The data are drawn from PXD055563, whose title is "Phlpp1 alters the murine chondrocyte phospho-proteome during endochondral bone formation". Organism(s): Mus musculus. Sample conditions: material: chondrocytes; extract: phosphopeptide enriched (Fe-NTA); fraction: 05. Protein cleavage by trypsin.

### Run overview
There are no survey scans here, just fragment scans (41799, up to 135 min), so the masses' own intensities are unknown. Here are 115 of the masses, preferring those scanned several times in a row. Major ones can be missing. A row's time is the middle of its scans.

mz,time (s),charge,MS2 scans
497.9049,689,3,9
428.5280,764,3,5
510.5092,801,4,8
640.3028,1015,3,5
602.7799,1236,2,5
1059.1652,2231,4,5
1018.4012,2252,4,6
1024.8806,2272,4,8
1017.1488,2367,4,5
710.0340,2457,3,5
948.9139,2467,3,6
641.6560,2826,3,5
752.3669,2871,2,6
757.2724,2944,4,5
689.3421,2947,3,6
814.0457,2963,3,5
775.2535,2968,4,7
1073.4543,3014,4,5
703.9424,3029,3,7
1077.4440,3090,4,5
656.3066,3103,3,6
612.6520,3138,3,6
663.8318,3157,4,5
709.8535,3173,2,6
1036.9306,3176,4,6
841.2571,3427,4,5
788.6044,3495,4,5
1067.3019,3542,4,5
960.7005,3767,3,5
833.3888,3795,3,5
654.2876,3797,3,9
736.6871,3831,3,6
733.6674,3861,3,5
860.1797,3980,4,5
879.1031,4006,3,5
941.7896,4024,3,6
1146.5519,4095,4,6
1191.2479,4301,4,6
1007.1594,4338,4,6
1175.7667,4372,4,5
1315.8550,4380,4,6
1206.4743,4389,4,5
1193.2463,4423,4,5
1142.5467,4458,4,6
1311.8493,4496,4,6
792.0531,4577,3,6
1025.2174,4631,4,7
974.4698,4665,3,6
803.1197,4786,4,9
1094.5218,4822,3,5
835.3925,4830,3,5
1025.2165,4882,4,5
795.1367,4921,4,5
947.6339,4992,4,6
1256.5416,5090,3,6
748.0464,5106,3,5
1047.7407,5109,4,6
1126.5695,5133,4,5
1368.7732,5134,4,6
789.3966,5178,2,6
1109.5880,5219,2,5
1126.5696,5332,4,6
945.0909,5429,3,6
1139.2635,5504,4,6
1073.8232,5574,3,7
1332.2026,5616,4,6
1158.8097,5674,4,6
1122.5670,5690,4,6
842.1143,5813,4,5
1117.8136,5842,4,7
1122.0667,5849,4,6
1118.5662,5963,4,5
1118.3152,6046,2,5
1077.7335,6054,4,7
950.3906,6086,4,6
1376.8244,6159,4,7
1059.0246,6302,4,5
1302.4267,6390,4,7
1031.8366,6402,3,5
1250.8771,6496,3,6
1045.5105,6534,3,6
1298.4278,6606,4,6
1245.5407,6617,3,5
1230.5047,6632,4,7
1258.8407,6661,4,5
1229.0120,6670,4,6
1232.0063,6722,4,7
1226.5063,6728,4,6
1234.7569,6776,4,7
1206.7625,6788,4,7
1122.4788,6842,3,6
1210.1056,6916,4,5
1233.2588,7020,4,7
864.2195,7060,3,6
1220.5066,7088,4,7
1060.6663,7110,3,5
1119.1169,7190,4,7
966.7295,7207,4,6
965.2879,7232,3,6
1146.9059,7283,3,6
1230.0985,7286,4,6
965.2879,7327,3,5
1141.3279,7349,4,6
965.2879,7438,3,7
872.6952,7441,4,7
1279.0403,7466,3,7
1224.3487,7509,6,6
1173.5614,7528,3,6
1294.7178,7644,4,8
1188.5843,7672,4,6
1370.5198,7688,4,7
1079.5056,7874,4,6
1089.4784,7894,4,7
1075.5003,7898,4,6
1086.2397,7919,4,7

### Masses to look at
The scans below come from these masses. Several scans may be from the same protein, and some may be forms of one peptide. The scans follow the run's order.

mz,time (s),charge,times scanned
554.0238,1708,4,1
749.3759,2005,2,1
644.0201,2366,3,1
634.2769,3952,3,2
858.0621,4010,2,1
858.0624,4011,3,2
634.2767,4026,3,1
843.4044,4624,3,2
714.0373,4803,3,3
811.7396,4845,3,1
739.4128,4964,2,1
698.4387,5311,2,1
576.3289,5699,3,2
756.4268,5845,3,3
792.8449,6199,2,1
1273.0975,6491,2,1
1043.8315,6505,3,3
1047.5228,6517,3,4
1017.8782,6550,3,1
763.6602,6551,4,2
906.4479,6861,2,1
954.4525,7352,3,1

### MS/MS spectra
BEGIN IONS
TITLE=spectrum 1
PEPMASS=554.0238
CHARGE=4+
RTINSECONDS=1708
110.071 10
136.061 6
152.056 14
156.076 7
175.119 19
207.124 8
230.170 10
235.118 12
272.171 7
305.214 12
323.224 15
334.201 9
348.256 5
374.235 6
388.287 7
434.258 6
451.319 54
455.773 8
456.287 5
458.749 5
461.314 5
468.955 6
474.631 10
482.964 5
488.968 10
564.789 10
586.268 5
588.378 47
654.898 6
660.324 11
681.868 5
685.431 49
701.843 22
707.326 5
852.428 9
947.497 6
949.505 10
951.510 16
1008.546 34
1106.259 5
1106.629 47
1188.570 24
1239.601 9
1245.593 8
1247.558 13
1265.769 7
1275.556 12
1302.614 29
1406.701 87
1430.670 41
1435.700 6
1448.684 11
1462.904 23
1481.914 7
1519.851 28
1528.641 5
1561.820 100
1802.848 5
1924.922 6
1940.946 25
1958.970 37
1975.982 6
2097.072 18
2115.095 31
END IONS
Putative peptide: (tmtpro)-RHS(ph)YENDGGQPHK(tmtpro)
Estimated confidence: near certain, 99%
Could also be: none found
Source protein: Nuclear cap-binding protein subunit 1 (Ncbp1, Q3UYV9)
Assigned peaks: 110.071 (imm H); 305.214 (intact tag); 334.201 (b3-H3PO4++); 451.319 (y1); 461.314 (b1); 586.268 (b6++); 588.378 (y2); 685.431 (y3); 1188.570 (b7-H3PO4); 1245.593 (b8-H3PO4); 1302.614 (b9-H3PO4); 1430.670 (b10-H3PO4); 1528.641 (b10)

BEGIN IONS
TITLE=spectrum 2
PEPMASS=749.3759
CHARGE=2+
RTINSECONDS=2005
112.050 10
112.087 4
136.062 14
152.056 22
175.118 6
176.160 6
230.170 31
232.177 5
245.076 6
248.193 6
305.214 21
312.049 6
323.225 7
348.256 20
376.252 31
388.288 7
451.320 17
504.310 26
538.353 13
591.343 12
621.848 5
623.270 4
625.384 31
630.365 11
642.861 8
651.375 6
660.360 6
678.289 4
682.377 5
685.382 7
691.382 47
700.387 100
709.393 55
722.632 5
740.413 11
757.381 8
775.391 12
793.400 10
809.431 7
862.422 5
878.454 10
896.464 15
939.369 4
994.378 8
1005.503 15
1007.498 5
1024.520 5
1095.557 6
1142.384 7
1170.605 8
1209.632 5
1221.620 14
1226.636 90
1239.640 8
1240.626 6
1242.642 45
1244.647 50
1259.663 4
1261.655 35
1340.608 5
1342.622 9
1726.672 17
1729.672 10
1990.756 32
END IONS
Putative peptide: (tmtpro)-AQSS(ph)DSSK(tmtpro)
Estimated confidence: near certain, 98%
Could also be: none found
Source protein: Vacuolar protein sorting-associated protein 51 homolog (Vps51, Q3UVL4)
Assigned peaks: 305.214 (intact tag); 348.256 (a1); 376.252 (b1); 451.320 (y1); 504.310 (b2); 538.353 (y2); 591.343 (b3); 625.384 (y3); 660.360 (b4-H3PO4); 700.387 (precursor-H3PO4++); 740.413 (y4); 775.391 (b5-H3PO4); 809.431 (y5-H3PO4); 862.422 (b6-H3PO4); 896.464 (y6-H3PO4); 1024.520 (y7-H3PO4)

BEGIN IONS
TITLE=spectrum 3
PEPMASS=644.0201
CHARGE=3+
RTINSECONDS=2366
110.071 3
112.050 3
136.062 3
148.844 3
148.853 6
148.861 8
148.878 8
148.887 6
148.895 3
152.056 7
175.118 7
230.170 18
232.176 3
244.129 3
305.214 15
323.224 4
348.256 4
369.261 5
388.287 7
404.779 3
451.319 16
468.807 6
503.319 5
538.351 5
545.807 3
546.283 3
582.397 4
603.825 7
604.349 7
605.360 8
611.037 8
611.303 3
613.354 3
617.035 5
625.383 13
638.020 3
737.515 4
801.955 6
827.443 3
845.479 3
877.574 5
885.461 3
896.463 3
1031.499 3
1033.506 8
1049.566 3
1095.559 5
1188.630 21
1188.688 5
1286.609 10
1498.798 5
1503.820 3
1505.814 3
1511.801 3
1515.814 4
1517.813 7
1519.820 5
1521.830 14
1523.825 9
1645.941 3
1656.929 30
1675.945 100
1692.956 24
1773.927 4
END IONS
Against scan 2, the neutral mass is about 432.30 Da heavier. Shared peaks include that scan's y1, y2 and y3.
Putative peptide: (tmtpro)-K(tmtpro)AQS(ph)SDSSK(tmtpro)
Estimated confidence: near certain, 99%
Could also be: none found
Source protein: Vacuolar protein sorting-associated protein 51 homolog (Vps51, Q3UVL4)
Assigned peaks: 305.214 (intact tag); 369.261 (b1++); 404.779 (b2++); 451.319 (y1); 468.807 (b3++); 503.319 (b4-H3PO4++); 538.351 (y2); 604.349 (b6-H3PO4++); 625.383 (y3); 638.020 (precursor-H2O+++); 737.515 (b1); 827.443 (y5); 896.463 (y6-H3PO4); 1095.559 (y8-H3PO4)

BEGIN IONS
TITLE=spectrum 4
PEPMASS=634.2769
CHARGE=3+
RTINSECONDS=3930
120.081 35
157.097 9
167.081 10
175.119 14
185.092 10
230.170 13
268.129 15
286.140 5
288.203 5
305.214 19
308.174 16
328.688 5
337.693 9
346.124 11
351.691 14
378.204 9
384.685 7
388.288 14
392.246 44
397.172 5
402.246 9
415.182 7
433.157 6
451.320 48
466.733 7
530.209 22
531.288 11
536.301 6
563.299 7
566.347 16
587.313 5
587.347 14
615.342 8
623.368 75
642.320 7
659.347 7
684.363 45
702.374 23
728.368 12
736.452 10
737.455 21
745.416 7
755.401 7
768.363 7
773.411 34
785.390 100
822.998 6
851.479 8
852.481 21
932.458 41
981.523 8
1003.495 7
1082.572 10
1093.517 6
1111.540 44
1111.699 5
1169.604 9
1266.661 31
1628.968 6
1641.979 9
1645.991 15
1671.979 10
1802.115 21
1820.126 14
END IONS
Putative peptide: (tmtpro)-SPS(ph)GSAFGS(ph)QENLR
Estimated confidence: very likely, 90%
Could also be: (tmtpro)-SPSGS(ph)AFGS(ph)QENLR [long shot, 5%]
Too few site-determining ions to place the modification firmly.
Source protein: Dedicator of cytokinesis protein 7 (Dock7, Q8R1A4)
Assigned peaks (top candidate): 120.081 (imm F); 175.119 (y1); 288.203 (y2); 305.214 (intact tag); 392.246 (b1); 402.246 (y3); 466.733 (y8-H3PO4++); 531.288 (y4); 615.342 (b4-H3PO4); 642.320 (y5-NH3); 659.347 (y5); 702.374 (b5-H3PO4); 728.368 (y6-H3PO4); 773.411 (b6-H3PO4); 785.390 (y7-H3PO4); 932.458 (y8-H3PO4); 1003.495 (y9-H3PO4)

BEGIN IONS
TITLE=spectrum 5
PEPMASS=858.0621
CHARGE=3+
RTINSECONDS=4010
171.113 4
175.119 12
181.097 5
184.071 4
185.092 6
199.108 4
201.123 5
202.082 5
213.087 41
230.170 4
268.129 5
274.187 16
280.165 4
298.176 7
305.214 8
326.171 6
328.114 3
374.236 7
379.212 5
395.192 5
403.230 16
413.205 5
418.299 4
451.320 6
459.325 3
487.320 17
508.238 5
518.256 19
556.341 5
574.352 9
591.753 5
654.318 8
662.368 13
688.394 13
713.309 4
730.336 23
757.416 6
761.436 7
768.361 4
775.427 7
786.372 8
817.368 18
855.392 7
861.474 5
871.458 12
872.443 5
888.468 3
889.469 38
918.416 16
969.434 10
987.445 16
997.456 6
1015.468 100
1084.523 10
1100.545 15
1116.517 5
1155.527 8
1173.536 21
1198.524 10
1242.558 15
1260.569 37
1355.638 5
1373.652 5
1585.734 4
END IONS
Putative peptide: (tmtpro)-S(ph)LSNSNPDISGTPTSPDDEVR
Estimated confidence: near certain, 99%
Could also be: none found
Source protein: Dedicator of cytokinesis protein 7 (Dock7, Q8R1A4)
Assigned peaks: 171.113 (int. TP-CO); 175.119 (y1); 181.097 (int. TP-H2O); 184.071 (int. SN-H2O); 185.092 (int. SP); 199.108 (int. TP); 201.123 (int. LS); 202.082 (int. SN); 213.087 (int. PD); 274.187 (y2); 305.214 (intact tag); 326.171 (int. PDI); 328.114 (int. PDD); 403.230 (y3); 413.205 (int. PDIS); 487.320 (b2-H3PO4); 508.238 (y9++); 518.256 (y4); 574.352 (b3-H3PO4); 654.318 (b3-H2O); 688.394 (b4-H3PO4); 713.309 (y6-NH3); 730.336 (y6); 768.361 (b4-H2O); 775.427 (b5-H3PO4); 786.372 (b4); 817.368 (y7); 855.392 (b5-H2O); 889.469 (b6-H3PO4); 918.416 (y8); 969.434 (b6-H2O); 987.445 (b6); 997.456 (y9-H2O); 1015.468 (y9); 1116.517 (y10); 1155.527 (y11-H2O); 1173.536 (y11); 1242.558 (y12-H2O); 1260.569 (y12); 1355.638 (y13-H2O); 1373.652 (y13); 1585.734 (y15)

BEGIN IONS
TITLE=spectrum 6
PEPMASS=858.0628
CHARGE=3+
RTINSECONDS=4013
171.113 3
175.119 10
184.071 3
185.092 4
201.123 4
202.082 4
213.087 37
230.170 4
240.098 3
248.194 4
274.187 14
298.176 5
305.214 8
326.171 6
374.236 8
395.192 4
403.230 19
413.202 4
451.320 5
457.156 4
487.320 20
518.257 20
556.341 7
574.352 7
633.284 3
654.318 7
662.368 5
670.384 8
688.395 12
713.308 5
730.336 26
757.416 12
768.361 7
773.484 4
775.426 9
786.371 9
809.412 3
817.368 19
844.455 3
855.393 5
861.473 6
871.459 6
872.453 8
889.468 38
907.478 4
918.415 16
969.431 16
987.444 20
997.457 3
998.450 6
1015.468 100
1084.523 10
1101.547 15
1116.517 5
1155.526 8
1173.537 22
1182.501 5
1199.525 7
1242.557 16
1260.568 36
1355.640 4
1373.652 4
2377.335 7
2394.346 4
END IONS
The same precursor as scan 5 and at about the same time. The peaks in common include that scan's y6, y7, y8, y9, y10, y11, y12 and y13.
Putative peptide: (tmtpro)-S(ph)LSNSNPDISGTPTSPDDEVR
Estimated confidence: near certain, 99%
Could also be: none found
Source protein: Dedicator of cytokinesis protein 7 (Dock7, Q8R1A4)
Assigned peaks: 175.119 (y1); 184.071 (int. SN-H2O); 185.092 (int. SP); 201.123 (int. LS); 202.082 (int. SN); 213.087 (int. PD); 274.187 (y2); 305.214 (intact tag); 326.171 (int. PDI); 403.230 (y3); 413.202 (int. PDIS); 457.156 (int. PDDE); 487.320 (b2-H3PO4); 518.257 (y4); 574.352 (b3-H3PO4); 633.284 (y5); 654.318 (b3-H2O); 688.395 (b4-H3PO4); 713.308 (y6-NH3); 730.336 (y6); 768.361 (b4-H2O); 775.426 (b5-H3PO4); 786.371 (b4); 817.368 (y7); 855.393 (b5-H2O); 889.468 (b6-H3PO4); 918.415 (y8); 969.431 (b6-H2O); 987.444 (b6); 997.457 (y9-H2O); 998.450 (y9-NH3); 1015.468 (y9); 1101.547 (b8-H3PO4); 1116.517 (y10); 1155.526 (y11-H2O); 1173.537 (y11); 1182.501 (b8-NH3); 1199.525 (b8); 1242.557 (y12-H2O); 1260.568 (y12); 1355.640 (y13-H2O); 1373.652 (y13)

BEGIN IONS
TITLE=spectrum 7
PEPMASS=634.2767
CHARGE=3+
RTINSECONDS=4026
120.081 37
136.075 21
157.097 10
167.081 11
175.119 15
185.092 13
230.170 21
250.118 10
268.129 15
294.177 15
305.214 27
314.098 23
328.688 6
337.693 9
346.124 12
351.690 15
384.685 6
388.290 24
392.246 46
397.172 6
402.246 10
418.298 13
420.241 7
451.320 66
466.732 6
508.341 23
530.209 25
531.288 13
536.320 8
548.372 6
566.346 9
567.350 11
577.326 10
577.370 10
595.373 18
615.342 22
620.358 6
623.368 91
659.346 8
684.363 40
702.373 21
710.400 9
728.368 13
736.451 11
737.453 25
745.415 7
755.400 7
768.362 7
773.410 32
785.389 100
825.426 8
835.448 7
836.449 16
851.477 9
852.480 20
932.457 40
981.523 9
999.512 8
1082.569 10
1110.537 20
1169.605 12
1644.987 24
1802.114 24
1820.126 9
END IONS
The same precursor as scan 4, but 2 min later. Shared peaks include scan 4's b1, y1, y3, y4 and y5.
Putative peptide: (tmtpro)-SPS(ph)GSAFGS(ph)QENLR
Estimated confidence: toss-up, 60%
Could also be: (tmtpro)-SPSGS(ph)AFGS(ph)QENLR [toss-up, 40%]
Too few site-determining ions to place the modification firmly.
Source protein: Dedicator of cytokinesis protein 7 (Dock7, Q8R1A4)
Assigned peaks (top candidate): 120.081 (imm F); 175.119 (y1); 305.214 (intact tag); 392.246 (b1); 402.246 (y3); 466.732 (y8-H3PO4++); 531.288 (y4); 615.342 (b4-H3PO4); 659.346 (y5); 702.373 (b5-H3PO4); 728.368 (y6-H3PO4); 773.410 (b6-H3PO4); 785.389 (y7-H3PO4); 932.457 (y8-H3PO4)

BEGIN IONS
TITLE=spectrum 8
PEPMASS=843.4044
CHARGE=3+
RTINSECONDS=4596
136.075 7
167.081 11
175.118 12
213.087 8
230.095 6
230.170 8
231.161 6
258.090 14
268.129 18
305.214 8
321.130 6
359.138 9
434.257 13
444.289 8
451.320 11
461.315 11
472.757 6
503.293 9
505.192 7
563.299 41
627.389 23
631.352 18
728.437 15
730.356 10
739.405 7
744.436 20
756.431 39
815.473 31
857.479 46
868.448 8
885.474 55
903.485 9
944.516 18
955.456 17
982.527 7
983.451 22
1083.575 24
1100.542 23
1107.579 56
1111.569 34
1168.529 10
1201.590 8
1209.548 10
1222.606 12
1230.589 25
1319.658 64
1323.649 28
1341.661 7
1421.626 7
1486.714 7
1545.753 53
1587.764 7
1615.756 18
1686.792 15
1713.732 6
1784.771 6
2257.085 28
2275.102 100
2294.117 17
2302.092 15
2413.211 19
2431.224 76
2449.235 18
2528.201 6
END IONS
Putative peptide: (tmtpro)-RPS(ph)EEPEPDYEAIQTLNR
Estimated confidence: near certain, 99%
Could also be: none found
Source protein: Phosphoprotein associated with glycosphingolipid-enriched microdomains 1 (Pag1, Q3U1F9)
Assigned peaks: 136.075 (imm Y); 175.118 (y1); 213.087 (int. PD); 231.161 (b1++); 305.214 (intact tag); 461.315 (b1); 472.757 (y8++); 503.293 (y4); 505.192 (int. EPDY); 627.389 (b3-H3PO4); 631.352 (y5); 744.436 (y6); 756.431 (b4-H3PO4); 815.473 (y7); 885.474 (b5-H3PO4); 944.516 (y8); 955.456 (a5); 982.527 (b6-H3PO4); 983.451 (b5); 1107.579 (y9); 1111.569 (b7-H3PO4); 1209.548 (b7); 1222.606 (y10); 1319.658 (y11); 1323.649 (b9-H3PO4); 1421.626 (b9); 1486.714 (b10-H3PO4); 1545.753 (y13); 1615.756 (b11-H3PO4); 1686.792 (b12-H3PO4); 1713.732 (b11); 1784.771 (b12); 2528.201 (precursor)

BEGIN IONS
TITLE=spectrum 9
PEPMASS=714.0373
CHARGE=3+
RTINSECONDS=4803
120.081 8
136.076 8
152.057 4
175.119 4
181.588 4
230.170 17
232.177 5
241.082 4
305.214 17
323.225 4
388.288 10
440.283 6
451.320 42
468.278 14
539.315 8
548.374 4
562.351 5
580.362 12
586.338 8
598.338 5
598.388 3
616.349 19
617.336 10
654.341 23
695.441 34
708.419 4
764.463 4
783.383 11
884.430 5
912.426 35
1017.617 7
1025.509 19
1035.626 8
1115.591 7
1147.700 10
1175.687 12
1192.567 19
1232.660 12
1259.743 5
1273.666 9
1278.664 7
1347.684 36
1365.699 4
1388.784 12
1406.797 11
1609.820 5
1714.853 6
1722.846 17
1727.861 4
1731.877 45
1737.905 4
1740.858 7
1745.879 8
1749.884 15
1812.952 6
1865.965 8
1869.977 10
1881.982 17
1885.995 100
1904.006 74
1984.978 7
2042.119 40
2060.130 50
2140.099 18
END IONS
Putative peptide: (tmtpro)-YADEEIPRS(ph)PFK(tmtpro)
Estimated confidence: near certain, 99%
Could also be: none found
Source protein: Filamin-B (Flnb, Q80X90)
Assigned peaks: 120.081 (imm F); 136.076 (imm Y); 305.214 (intact tag); 440.283 (a1); 451.320 (y1); 468.278 (b1); 539.315 (b2); 598.388 (y2); 654.341 (b3); 695.441 (y3); 764.463 (y4-H3PO4); 783.383 (b4); 884.430 (a5); 912.426 (b5); 1017.617 (y6-H3PO4); 1025.509 (b6); 1115.591 (y6); 1259.743 (y8-H3PO4); 1278.664 (b8); 1347.684 (b9-H3PO4); 1388.784 (y9-H3PO4); 2140.099 (precursor)

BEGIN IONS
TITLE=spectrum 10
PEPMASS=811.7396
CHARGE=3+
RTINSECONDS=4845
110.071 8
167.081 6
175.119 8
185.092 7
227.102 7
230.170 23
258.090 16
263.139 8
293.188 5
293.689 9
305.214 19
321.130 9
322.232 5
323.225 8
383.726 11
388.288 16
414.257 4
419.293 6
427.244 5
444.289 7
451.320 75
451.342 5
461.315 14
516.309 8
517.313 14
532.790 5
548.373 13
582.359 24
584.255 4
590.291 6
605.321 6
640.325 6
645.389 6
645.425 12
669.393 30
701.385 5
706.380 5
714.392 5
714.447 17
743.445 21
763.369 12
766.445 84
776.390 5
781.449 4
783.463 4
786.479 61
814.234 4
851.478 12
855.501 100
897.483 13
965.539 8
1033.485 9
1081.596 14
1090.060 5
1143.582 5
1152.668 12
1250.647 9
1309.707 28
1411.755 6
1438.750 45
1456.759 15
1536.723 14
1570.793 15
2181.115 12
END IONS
Putative peptide: (tmtpro)-RPLDS(ph)PEVEEMPSMK(tmtpro)
Estimated confidence: near certain, 99%
Could also be: none found
Source protein: Transcription initiation factor TFIID subunit 3 (Taf3, Q5HZG4)
Assigned peaks: 167.081 (int. PS-H2O); 185.092 (int. PS); 227.102 (int. PE); 305.214 (intact tag); 383.726 (y4++); 451.320 (y1); 461.315 (b1); 582.359 (y2); 584.255 (int. PEVEE); 590.291 (b7++); 669.393 (y3); 766.445 (y4); 786.479 (b4); 855.501 (b5-H3PO4); 897.483 (y5); 1081.596 (b7-H3PO4); 1309.707 (b9-H3PO4); 1438.750 (b10-H3PO4); 1536.723 (b10)

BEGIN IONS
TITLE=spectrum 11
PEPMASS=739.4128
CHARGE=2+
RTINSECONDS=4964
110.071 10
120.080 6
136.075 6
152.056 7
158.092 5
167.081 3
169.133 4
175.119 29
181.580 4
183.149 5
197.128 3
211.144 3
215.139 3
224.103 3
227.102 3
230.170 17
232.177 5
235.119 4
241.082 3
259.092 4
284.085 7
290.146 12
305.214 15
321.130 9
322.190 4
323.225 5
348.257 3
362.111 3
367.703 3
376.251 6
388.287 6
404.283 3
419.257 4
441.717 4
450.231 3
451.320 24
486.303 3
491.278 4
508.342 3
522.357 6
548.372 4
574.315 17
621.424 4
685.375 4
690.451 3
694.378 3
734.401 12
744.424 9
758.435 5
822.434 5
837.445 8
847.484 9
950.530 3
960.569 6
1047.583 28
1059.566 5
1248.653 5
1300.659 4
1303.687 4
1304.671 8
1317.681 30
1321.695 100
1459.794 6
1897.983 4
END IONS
Putative peptide: (tmtpro)-NSVELLVEDR
Estimated confidence: near certain, 99%
Could also be: none found
Source protein: Filamin-B (Flnb, Q80X90)
Assigned peaks: 158.092 (y1-NH3); 175.119 (y1); 290.146 (y2); 305.214 (intact tag); 419.257 (b1); 734.401 (b4); 744.424 (y6); 847.484 (b5); 960.569 (b6); 1059.566 (y9)

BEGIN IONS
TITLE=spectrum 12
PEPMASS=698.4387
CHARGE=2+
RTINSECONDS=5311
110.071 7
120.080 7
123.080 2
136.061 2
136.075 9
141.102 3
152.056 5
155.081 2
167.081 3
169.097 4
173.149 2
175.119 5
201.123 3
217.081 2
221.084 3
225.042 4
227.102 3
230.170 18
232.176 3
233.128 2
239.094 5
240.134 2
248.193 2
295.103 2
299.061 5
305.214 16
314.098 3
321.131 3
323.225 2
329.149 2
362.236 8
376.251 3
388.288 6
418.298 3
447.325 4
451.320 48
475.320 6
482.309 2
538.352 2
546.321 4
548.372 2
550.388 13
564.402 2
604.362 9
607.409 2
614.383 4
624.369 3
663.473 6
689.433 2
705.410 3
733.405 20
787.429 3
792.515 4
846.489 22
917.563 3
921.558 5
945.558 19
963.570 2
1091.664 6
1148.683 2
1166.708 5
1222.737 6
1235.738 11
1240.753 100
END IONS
Putative peptide: (tmtpro)-GLEELVK(tmtpro)
Estimated confidence: near certain, 99%
Could also be: none found
Source protein: Filamin-B (Flnb, Q80X90)
Assigned peaks: 305.214 (intact tag); 362.236 (b1); 447.325 (a2); 451.320 (y1); 475.320 (b2); 550.388 (y2); 604.362 (b3); 663.473 (y3); 689.433 (precursor-H2O++); 705.410 (a4); 733.405 (b4); 792.515 (y4); 846.489 (b5); 917.563 (a6); 921.558 (y5); 945.558 (b6)

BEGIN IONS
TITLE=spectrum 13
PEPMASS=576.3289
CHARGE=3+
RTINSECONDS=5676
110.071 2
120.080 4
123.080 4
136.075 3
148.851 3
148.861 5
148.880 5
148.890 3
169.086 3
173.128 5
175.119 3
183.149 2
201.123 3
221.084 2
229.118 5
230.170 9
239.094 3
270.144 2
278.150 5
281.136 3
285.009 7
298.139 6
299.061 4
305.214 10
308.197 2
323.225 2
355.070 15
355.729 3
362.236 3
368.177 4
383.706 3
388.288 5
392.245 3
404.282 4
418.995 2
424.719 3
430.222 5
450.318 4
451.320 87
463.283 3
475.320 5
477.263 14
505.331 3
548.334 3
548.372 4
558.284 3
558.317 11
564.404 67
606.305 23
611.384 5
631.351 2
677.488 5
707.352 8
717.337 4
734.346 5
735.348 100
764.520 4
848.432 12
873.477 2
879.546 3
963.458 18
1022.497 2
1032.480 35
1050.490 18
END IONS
Putative peptide: (tmtpro)-GDEELDSLIK(tmtpro)
Estimated confidence: near certain, 99%
Could also be: none found
Source protein: Histone H2A.Z (H2az1, P0C0S6) (or a close relative)
Assigned peaks: 173.128 (int. SL-CO); 201.123 (int. SL); 229.118 (int. LD); 305.214 (intact tag); 362.236 (b1); 451.320 (y1); 477.263 (b2); 564.404 (y2); 606.305 (b3); 677.488 (y3); 707.352 (a4); 717.337 (b4-H2O); 735.348 (b4); 764.520 (y4); 848.432 (b5); 879.546 (y5); 963.458 (b6); 1022.497 (a7); 1032.480 (b7-H2O); 1050.490 (b7)

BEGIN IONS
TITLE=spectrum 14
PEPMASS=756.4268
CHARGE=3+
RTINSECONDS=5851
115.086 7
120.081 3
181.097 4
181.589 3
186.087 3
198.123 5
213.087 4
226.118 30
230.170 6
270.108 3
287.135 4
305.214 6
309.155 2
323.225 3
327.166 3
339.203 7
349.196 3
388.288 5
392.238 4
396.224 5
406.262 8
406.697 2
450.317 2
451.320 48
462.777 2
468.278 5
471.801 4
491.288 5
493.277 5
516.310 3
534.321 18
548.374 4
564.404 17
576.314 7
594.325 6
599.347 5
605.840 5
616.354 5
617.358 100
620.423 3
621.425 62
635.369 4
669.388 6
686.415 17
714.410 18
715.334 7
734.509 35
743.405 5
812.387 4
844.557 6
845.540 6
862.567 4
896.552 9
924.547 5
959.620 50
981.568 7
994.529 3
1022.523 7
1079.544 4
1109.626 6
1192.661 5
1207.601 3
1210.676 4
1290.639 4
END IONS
Putative peptide: (tmtpro)-TQT(ph)PPLGQTPQLGLK(tmtpro)
Estimated confidence: near certain, 99%
Could also be: none found
Source protein: Eukaryotic translation initiation factor 4 gamma 2 (Eif4g2, Q62448)
Assigned peaks: 186.087 (int. GQ); 198.123 (int. PQ-CO); 226.118 (int. PQ); 287.135 (int. GQT); 305.214 (intact tag); 309.155 (int. QTP-H2O); 327.166 (int. QTP); 339.203 (int. PQL); 396.224 (int. PLGQ); 406.262 (b1); 451.320 (y1); 471.801 (y6-NH3++); 493.277 (int. PPLGQ); 516.310 (b2-H2O); 534.321 (b2); 564.404 (y2); 594.325 (int. PPLGQT); 617.358 (b3-H3PO4); 621.425 (y3); 714.410 (b4-H3PO4); 715.334 (b3); 734.509 (y4); 812.387 (b4); 845.540 (y5-NH3); 862.567 (y5); 924.547 (b6-H3PO4); 959.620 (y6); 981.568 (b7-H3PO4); 994.529 (a6); 1022.523 (b6); 1079.544 (b7); 1109.626 (b8-H3PO4); 1207.601 (b8); 1210.676 (b9-H3PO4); 1290.639 (b9-H2O)

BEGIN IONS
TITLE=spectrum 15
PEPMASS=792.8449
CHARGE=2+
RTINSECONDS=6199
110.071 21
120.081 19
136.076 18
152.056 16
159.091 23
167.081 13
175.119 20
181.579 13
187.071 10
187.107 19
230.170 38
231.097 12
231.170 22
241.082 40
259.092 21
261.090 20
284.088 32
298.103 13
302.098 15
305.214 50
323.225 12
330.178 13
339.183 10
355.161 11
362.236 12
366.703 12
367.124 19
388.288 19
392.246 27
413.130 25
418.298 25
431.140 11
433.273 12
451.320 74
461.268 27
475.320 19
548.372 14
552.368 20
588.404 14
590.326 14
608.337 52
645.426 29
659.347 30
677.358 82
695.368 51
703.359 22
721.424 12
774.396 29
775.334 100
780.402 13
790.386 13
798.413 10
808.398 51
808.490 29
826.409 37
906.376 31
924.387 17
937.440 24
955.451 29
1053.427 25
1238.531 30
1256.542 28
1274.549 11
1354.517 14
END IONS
Putative peptide: (tmtpro)-SS(ph)FSMEEGDVL
Estimated confidence: near certain, 99%
Could also be: none found
Source protein: Transcription factor EB (Tfeb, Q9R210)
Assigned peaks: 120.081 (imm F); 231.170 (y2); 284.088 (int. EGD-H2O); 302.098 (int. EGD); 305.214 (intact tag); 392.246 (b1); 431.140 (int. EEGD); 461.268 (b2-H3PO4); 608.337 (b3-H3PO4); 695.368 (b4-H3PO4); 775.334 (b4-H2O); 826.409 (b5-H3PO4); 906.376 (b5-H2O); 924.387 (b5); 955.451 (b6-H3PO4); 1053.427 (b6); 1256.542 (b9-H3PO4); 1354.517 (b9)

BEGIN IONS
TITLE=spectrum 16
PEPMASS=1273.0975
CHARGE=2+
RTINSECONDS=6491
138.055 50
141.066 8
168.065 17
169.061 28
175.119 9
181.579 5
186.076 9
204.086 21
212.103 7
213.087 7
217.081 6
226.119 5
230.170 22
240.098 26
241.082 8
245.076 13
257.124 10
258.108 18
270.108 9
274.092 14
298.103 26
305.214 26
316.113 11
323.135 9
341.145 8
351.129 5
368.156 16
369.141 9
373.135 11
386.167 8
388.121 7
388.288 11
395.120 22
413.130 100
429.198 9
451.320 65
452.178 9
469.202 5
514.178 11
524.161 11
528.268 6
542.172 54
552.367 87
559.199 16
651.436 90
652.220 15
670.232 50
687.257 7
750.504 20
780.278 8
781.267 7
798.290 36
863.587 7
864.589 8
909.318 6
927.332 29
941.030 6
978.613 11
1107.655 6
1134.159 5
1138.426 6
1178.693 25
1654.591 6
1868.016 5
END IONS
Putative peptide: (ac)-S(ph)GEDEQQEQTIAEDLVVTK(tmtpro)
Estimated confidence: near certain, 99%
Could also be: none found
Source protein: Proliferation-associated protein 2G4 (Pa2g4, P50580)
Assigned peaks: 169.061 (b2-H3PO4); 217.081 (int. ED-CO); 240.098 (int. EQ-H2O); 245.076 (int. ED); 257.124 (int. QQ); 258.108 (int. EQ); 298.103 (b3-H3PO4); 305.214 (intact tag); 316.113 (int. AED); 368.156 (int. EQQ-H2O); 373.135 (int. DEQ); 386.167 (int. EQQ); 413.130 (b4-H3PO4); 429.198 (int. IAED); 451.320 (y1); 542.172 (b5-H3PO4); 552.367 (y2); 651.436 (y3); 670.232 (b6-H3PO4); 750.504 (y4); 798.290 (b7-H3PO4); 863.587 (y5); 927.332 (b8-H3PO4); 978.613 (y6); 1107.655 (y7); 1178.693 (y8)

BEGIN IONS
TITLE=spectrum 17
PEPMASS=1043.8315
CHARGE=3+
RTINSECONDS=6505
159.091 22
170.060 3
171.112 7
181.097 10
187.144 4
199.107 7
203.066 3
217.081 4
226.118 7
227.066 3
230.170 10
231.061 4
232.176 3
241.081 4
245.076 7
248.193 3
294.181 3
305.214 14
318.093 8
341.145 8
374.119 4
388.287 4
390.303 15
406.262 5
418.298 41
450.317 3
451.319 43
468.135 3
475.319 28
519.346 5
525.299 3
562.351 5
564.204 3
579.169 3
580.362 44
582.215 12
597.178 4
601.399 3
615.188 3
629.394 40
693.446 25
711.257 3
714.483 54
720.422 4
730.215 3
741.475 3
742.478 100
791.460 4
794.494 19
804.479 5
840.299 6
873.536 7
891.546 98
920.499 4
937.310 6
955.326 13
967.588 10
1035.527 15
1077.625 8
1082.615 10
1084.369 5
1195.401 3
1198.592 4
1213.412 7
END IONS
Putative peptide: (tmtpro)-LGPGLPQDGS(ph)DEEDEEWPTLEK(tmtpro)
Estimated confidence: near certain, 99%
Could also be: none found
Source protein: Bystin (Bysl, O54825)
Assigned peaks: 159.091 (imm W); 171.112 (int. GL); 181.097 (int. PT-H2O); 199.107 (int. PT); 217.081 (int. DE-CO); 226.118 (int. PQ); 227.066 (int. DE-H2O); 245.076 (int. DE); 305.214 (intact tag); 341.145 (int. PQD); 374.119 (int. DEE); 390.303 (a1); 418.298 (b1); 451.319 (y1); 475.319 (b2); 562.351 (y2-H2O); 580.362 (y2); 601.399 (a4); 629.394 (b4); 693.446 (y3); 714.483 (a5); 742.478 (b5); 794.494 (y4); 873.536 (y5-H2O); 891.546 (y5); 967.588 (b7); 1077.625 (y6); 1082.615 (b8)

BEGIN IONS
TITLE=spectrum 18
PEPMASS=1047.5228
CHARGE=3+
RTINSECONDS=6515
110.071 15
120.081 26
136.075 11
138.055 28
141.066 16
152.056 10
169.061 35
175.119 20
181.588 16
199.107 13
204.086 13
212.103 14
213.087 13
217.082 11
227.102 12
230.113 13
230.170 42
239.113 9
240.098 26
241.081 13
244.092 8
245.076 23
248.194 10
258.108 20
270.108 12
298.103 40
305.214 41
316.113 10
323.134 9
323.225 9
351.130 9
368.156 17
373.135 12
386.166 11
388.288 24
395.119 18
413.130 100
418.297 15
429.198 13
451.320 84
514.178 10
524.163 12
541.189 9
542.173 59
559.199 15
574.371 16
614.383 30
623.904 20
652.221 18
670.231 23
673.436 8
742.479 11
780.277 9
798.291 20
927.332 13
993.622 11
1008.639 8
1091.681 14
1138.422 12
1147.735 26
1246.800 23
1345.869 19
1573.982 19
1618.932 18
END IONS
Against scan 16, this peptide measures about 595.37 Da heavier. Shared peaks include that scan's y1. Moved by the same mass: that scan's y2 to 1147.735 (y4 here), y3 to 1246.800 (y5 here), y4 to 1345.869 (y6 here), y6 to 1573.982 (y8 here).
Putative peptide: (ac)-S(ph)GEDEQQEQTIAEDLVVTK(tmtpro)YK(tmtpro)
Estimated confidence: near certain, 99%
Could also be: none found
Source protein: Proliferation-associated protein 2G4 (Pa2g4, P50580)
Assigned peaks: 136.075 (imm Y); 169.061 (b2-H3PO4); 212.103 (int. QT-H2O); 217.082 (int. ED-CO); 230.113 (int. QT); 240.098 (int. EQ-H2O); 245.076 (int. ED); 258.108 (int. EQ); 298.103 (b3-H3PO4); 305.214 (intact tag); 316.113 (int. AED); 368.156 (int. EQQ-H2O); 373.135 (int. DEQ); 386.166 (int. EQQ); 413.130 (b4-H3PO4); 429.198 (int. IAED); 451.320 (y1); 542.173 (b5-H3PO4); 574.371 (y4++); 614.383 (y2); 623.904 (y5++); 670.231 (b6-H3PO4); 673.436 (y6++); 798.291 (b7-H3PO4); 927.332 (b8-H3PO4); 1147.735 (y4); 1246.800 (y5); 1345.869 (y6); 1573.982 (y8)

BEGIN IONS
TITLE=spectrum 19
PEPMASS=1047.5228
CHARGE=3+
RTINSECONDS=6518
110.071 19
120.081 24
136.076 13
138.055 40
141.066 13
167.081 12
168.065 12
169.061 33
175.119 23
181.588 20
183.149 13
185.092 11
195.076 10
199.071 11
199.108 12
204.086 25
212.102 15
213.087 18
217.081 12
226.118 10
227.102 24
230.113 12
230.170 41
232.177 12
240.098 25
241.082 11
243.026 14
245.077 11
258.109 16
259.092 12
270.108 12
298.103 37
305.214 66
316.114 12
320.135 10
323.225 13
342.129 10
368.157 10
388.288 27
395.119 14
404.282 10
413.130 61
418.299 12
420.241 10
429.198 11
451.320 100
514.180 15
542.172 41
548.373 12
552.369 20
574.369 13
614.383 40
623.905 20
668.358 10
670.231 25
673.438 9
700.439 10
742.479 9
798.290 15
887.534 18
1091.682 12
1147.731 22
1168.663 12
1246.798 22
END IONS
The same precursor as scan 18 and at about the same time. The peaks in common include scan 18's y1, y2, y4, y4++, y5, y5++ and y6++.
Putative peptide: (ac)-S(ph)GEDEQQEQTIAEDLVVTK(tmtpro)YK(tmtpro)
Estimated confidence: near certain, 99%
Could also be: none found
Source protein: Proliferation-associated protein 2G4 (Pa2g4, P50580)
Assigned peaks: 136.076 (imm Y); 169.061 (b2-H3PO4); 298.103 (b3-H3PO4); 305.214 (intact tag); 316.114 (int. AED); 413.130 (b4-H3PO4); 429.198 (int. IAED); 451.320 (y1); 542.172 (b5-H3PO4); 574.369 (y4++); 614.383 (y2); 623.905 (y5++); 670.231 (b6-H3PO4); 673.438 (y6++); 798.290 (b7-H3PO4); 887.534 (y10++); 1147.731 (y4); 1246.798 (y5)

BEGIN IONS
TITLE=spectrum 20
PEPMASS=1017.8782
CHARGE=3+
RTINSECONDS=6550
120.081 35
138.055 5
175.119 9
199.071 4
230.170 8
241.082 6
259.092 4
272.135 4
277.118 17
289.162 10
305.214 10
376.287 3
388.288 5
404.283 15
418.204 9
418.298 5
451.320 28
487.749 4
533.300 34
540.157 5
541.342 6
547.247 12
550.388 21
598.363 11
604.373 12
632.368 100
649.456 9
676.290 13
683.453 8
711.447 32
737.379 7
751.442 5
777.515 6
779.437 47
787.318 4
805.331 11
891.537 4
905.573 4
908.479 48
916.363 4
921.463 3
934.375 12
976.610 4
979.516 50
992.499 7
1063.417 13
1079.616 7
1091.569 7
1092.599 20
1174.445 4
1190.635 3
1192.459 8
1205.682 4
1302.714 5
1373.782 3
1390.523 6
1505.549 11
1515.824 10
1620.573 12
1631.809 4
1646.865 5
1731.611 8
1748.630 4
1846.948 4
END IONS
Putative peptide: (tmtpro)-VHGLPTTS(ph)PSGVNMAELAQQVVK(tmtpro)
Estimated confidence: likely, 65%
Could also be: (tmtpro)-VHGLPTT(ph)SPSGVNMAELAQQVVK(tmtpro) [long shot, 15%]; (tmtpro)-VHGLPTTSPS(ph)GVNMAELAQQVVK(tmtpro) [long shot, 10%]; (tmtpro)-VHGLPT(ph)TSPSGVNMAELAQQVVK(tmtpro) [long shot, 10%]
Too few site-determining ions to place the modification firmly.
Source protein: Transcription factor EB (Tfeb, Q9R210)
Assigned peaks (top candidate): 305.214 (intact tag); 376.287 (a1); 404.283 (b1); 451.320 (y1); 541.342 (b2); 550.388 (y2); 598.363 (b3); 649.456 (y3); 683.453 (a4); 711.447 (b4); 777.515 (y4); 891.537 (b6-H2O); 905.573 (y5); 976.610 (y6); 1079.616 (b8-H3PO4); 1631.809 (b13)

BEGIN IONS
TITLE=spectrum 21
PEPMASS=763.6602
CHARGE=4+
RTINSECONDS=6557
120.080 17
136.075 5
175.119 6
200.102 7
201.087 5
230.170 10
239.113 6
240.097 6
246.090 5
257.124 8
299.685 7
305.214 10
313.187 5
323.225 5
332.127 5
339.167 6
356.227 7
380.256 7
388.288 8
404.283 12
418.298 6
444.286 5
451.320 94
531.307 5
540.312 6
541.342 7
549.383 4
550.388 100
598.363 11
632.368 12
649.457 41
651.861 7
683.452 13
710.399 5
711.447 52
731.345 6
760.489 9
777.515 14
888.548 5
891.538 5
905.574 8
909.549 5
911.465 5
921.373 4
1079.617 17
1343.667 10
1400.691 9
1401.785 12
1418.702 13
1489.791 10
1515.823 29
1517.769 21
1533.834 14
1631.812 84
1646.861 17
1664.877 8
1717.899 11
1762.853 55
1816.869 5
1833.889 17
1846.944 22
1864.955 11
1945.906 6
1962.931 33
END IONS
Putative peptide: (tmtpro)-VHGLPTTS(ph)PSGVNMAELAQQVVK(tmtpro)
Estimated confidence: likely, 80%
Could also be: (tmtpro)-VHGLPTT(ph)SPSGVNMAELAQQVVK(tmtpro) [long shot, 15%]
Too few site-determining ions to place the modification firmly.
Source protein: Transcription factor EB (Tfeb, Q9R210)
Assigned peaks (top candidate): 200.102 (int. AQ); 201.087 (int. AE); 246.090 (int. NM); 257.124 (int. QQ); 299.685 (b3++); 305.214 (intact tag); 313.187 (int. LAQ); 332.127 (int. MAE); 356.227 (b4++); 404.283 (b1); 451.320 (y1); 540.312 (b8-H3PO4++); 541.342 (b2); 550.388 (y2); 598.363 (b3); 649.457 (y3); 683.452 (a4); 710.399 (b12-H3PO4++); 711.447 (b4); 760.489 (y4-NH3); 777.515 (y4); 888.548 (y5-NH3); 891.538 (b6-H2O); 905.574 (y5); 909.549 (b6); 1079.617 (b8-H3PO4); 1343.667 (b10-H2O); 1400.691 (b11-H2O); 1418.702 (b11); 1517.769 (b12); 1533.834 (b13-H3PO4); 1631.812 (b13); 1664.877 (b14-H3PO4); 1762.853 (b14); 1816.869 (b15-NH3); 1833.889 (b15); 1864.955 (b16-H3PO4); 1945.906 (b16-NH3); 1962.931 (b16)

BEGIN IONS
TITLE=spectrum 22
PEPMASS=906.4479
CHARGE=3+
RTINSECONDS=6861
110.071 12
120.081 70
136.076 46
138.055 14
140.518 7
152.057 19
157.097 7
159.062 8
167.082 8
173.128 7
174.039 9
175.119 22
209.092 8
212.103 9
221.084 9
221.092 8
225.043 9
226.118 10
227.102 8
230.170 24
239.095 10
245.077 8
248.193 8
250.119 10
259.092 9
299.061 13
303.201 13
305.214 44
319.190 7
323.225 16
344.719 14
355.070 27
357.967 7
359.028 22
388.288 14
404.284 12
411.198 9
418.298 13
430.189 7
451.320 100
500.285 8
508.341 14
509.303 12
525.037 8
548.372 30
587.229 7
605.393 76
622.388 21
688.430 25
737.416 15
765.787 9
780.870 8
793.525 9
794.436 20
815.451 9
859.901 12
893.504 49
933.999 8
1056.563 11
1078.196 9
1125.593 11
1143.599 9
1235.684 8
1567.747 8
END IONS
Putative peptide: (tmtpro)-GFLDGVYSFEYYPST(ph)PGK(tmtpro) with an M+2 precursor
Estimated confidence: very likely, 95%
Could also be: none found
Source protein: Filamin-B (Flnb, Q80X90)
Assigned peaks: 120.081 (imm F); 136.076 (imm Y); 157.097 (int. GV); 303.201 (y3++); 305.214 (intact tag); 344.719 (y4-H3PO4++); 451.320 (y1); 508.341 (y2); 509.303 (b2); 605.393 (y3); 622.388 (b3); 688.430 (y4-H3PO4); 737.416 (b4); 794.436 (b5); 893.504 (b6); 1056.563 (b7); 1125.593 (b8-H2O); 1143.599 (b8)

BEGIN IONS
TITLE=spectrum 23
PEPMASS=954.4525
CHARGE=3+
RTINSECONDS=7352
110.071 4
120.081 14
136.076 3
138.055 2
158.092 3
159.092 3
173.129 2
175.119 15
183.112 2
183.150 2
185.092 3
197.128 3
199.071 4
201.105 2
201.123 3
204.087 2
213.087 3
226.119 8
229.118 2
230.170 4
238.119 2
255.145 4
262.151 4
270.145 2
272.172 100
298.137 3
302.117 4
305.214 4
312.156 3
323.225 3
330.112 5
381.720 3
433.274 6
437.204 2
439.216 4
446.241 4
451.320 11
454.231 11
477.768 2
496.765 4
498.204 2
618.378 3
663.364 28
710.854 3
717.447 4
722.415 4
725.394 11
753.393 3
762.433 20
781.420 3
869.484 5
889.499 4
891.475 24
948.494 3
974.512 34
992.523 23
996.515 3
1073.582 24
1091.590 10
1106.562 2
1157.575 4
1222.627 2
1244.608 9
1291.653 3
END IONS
Putative peptide: (tmtpro)-QTEVETVMS(ph)EVSGFPMPQLDPR
Estimated confidence: near certain, 99%
Could also be: none found
Source protein: Bystin (Bysl, O54825)
Assigned peaks: 120.081 (imm F); 158.092 (y1-NH3); 173.129 (int. TV-CO); 175.119 (y1); 183.112 (int. TV-H2O); 185.092 (int. DP-CO); 201.123 (int. TV); 213.087 (int. DP); 226.119 (int. PQ); 229.118 (int. EV); 255.145 (y2-NH3); 272.172 (y2); 305.214 (intact tag); 433.274 (b1); 454.231 (int. PQLD); 663.364 (b3); 725.394 (y6); 762.433 (b4); 891.475 (b5); 974.512 (b6-H2O); 992.523 (b6); 1073.582 (b7-H2O); 1091.590 (b7); 1157.575 (y10); 1222.627 (b8); 1244.608 (y11); 1291.653 (b9-H3PO4)

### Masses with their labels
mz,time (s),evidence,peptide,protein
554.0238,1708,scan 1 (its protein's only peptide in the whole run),(tmtpro)-RHS(ph)YENDGGQPHK(tmtpro),Ncbp1 (rests on one peptide)
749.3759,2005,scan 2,(tmtpro)-AQSS(ph)DSSK(tmtpro),Vps51
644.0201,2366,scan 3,(tmtpro)-K(tmtpro)AQS(ph)SDSSK(tmtpro),Vps51
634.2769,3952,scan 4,(tmtpro)-SPS(ph)GSAFGS(ph)QENLR (site uncertain),Dock7
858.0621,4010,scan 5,(tmtpro)-S(ph)LSNSNPDISGTPTSPDDEVR,Dock7
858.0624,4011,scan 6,(tmtpro)-S(ph)LSNSNPDISGTPTSPDDEVR,Dock7
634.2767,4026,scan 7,(tmtpro)-SPS(ph)GSAFGS(ph)QENLR (site uncertain),Dock7
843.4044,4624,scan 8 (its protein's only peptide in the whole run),(tmtpro)-RPS(ph)EEPEPDYEAIQTLNR,Pag1 (rests on one peptide)
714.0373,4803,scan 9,(tmtpro)-YADEEIPRS(ph)PFK(tmtpro),Flnb
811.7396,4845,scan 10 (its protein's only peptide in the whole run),(tmtpro)-RPLDS(ph)PEVEEMPSMK(tmtpro),Taf3 (rests on one peptide)
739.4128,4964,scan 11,(tmtpro)-NSVELLVEDR,Flnb
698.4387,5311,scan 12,(tmtpro)-GLEELVK(tmtpro),Flnb
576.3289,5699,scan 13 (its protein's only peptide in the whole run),(tmtpro)-GDEELDSLIK(tmtpro),H2az1 (or a close relative) (rests on one peptide)
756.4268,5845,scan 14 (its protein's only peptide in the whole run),(tmtpro)-TQT(ph)PPLGQTPQLGLK(tmtpro),Eif4g2 (rests on one peptide)
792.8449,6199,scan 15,(tmtpro)-SS(ph)FSMEEGDVL,Tfeb
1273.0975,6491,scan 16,(ac)-S(ph)GEDEQQEQTIAEDLVVTK(tmtpro),Pa2g4
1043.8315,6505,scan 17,(tmtpro)-LGPGLPQDGS(ph)DEEDEEWPTLEK(tmtpro),Bysl
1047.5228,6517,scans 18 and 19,(ac)-S(ph)GEDEQQEQTIAEDLVVTK(tmtpro)YK(tmtpro),Pa2g4
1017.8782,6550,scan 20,(tmtpro)-VHGLPTTS(ph)PSGVNMAELAQQVVK(tmtpro) (site uncertain),Tfeb
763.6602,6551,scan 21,(tmtpro)-VHGLPTTS(ph)PSGVNMAELAQQVVK(tmtpro) (site uncertain),Tfeb
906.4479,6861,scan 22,(tmtpro)-GFLDGVYSFEYYPST(ph)PGK(tmtpro) with an M+2 precursor,Flnb
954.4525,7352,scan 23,(tmtpro)-QTEVETVMS(ph)EVSGFPMPQLDPR,Bysl

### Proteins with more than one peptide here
- Scans 2 and 3: 2 peptides of Vacuolar protein sorting-associated protein 51 homolog (Vps51, Q3UVL4). These scans cover residues 637-645 of its 782 residues.
- Scans 4, 5, 6 and 7: 2 peptides of Dedicator of cytokinesis protein 7 (Dock7, Q8R1A4). These scans cover residues 896-916 and 1420-1433 of its 2130 residues.
- Scans 9, 11, 12 and 22: 4 peptides of Filamin-B (Flnb, Q80X90). These scans cover residues 400-409, 496-502, 505-522 and 1497-1508 of its 2602 residues.
- Scans 15, 20 and 21: 2 peptides of Transcription factor EB (Tfeb, Q9R210). These scans cover residues 324-346 and 465-475 of its 475 residues.
- Scans 16, 18 and 19: 2 peptides of Proliferation-associated protein 2G4 (Pa2g4, P50580). These scans cover residues 2-22 of its 394 residues.
- Scans 17 and 23: 2 peptides of Bystin (Bysl, O54825). These scans cover residues 88-109 and 158-179 of its 436 residues.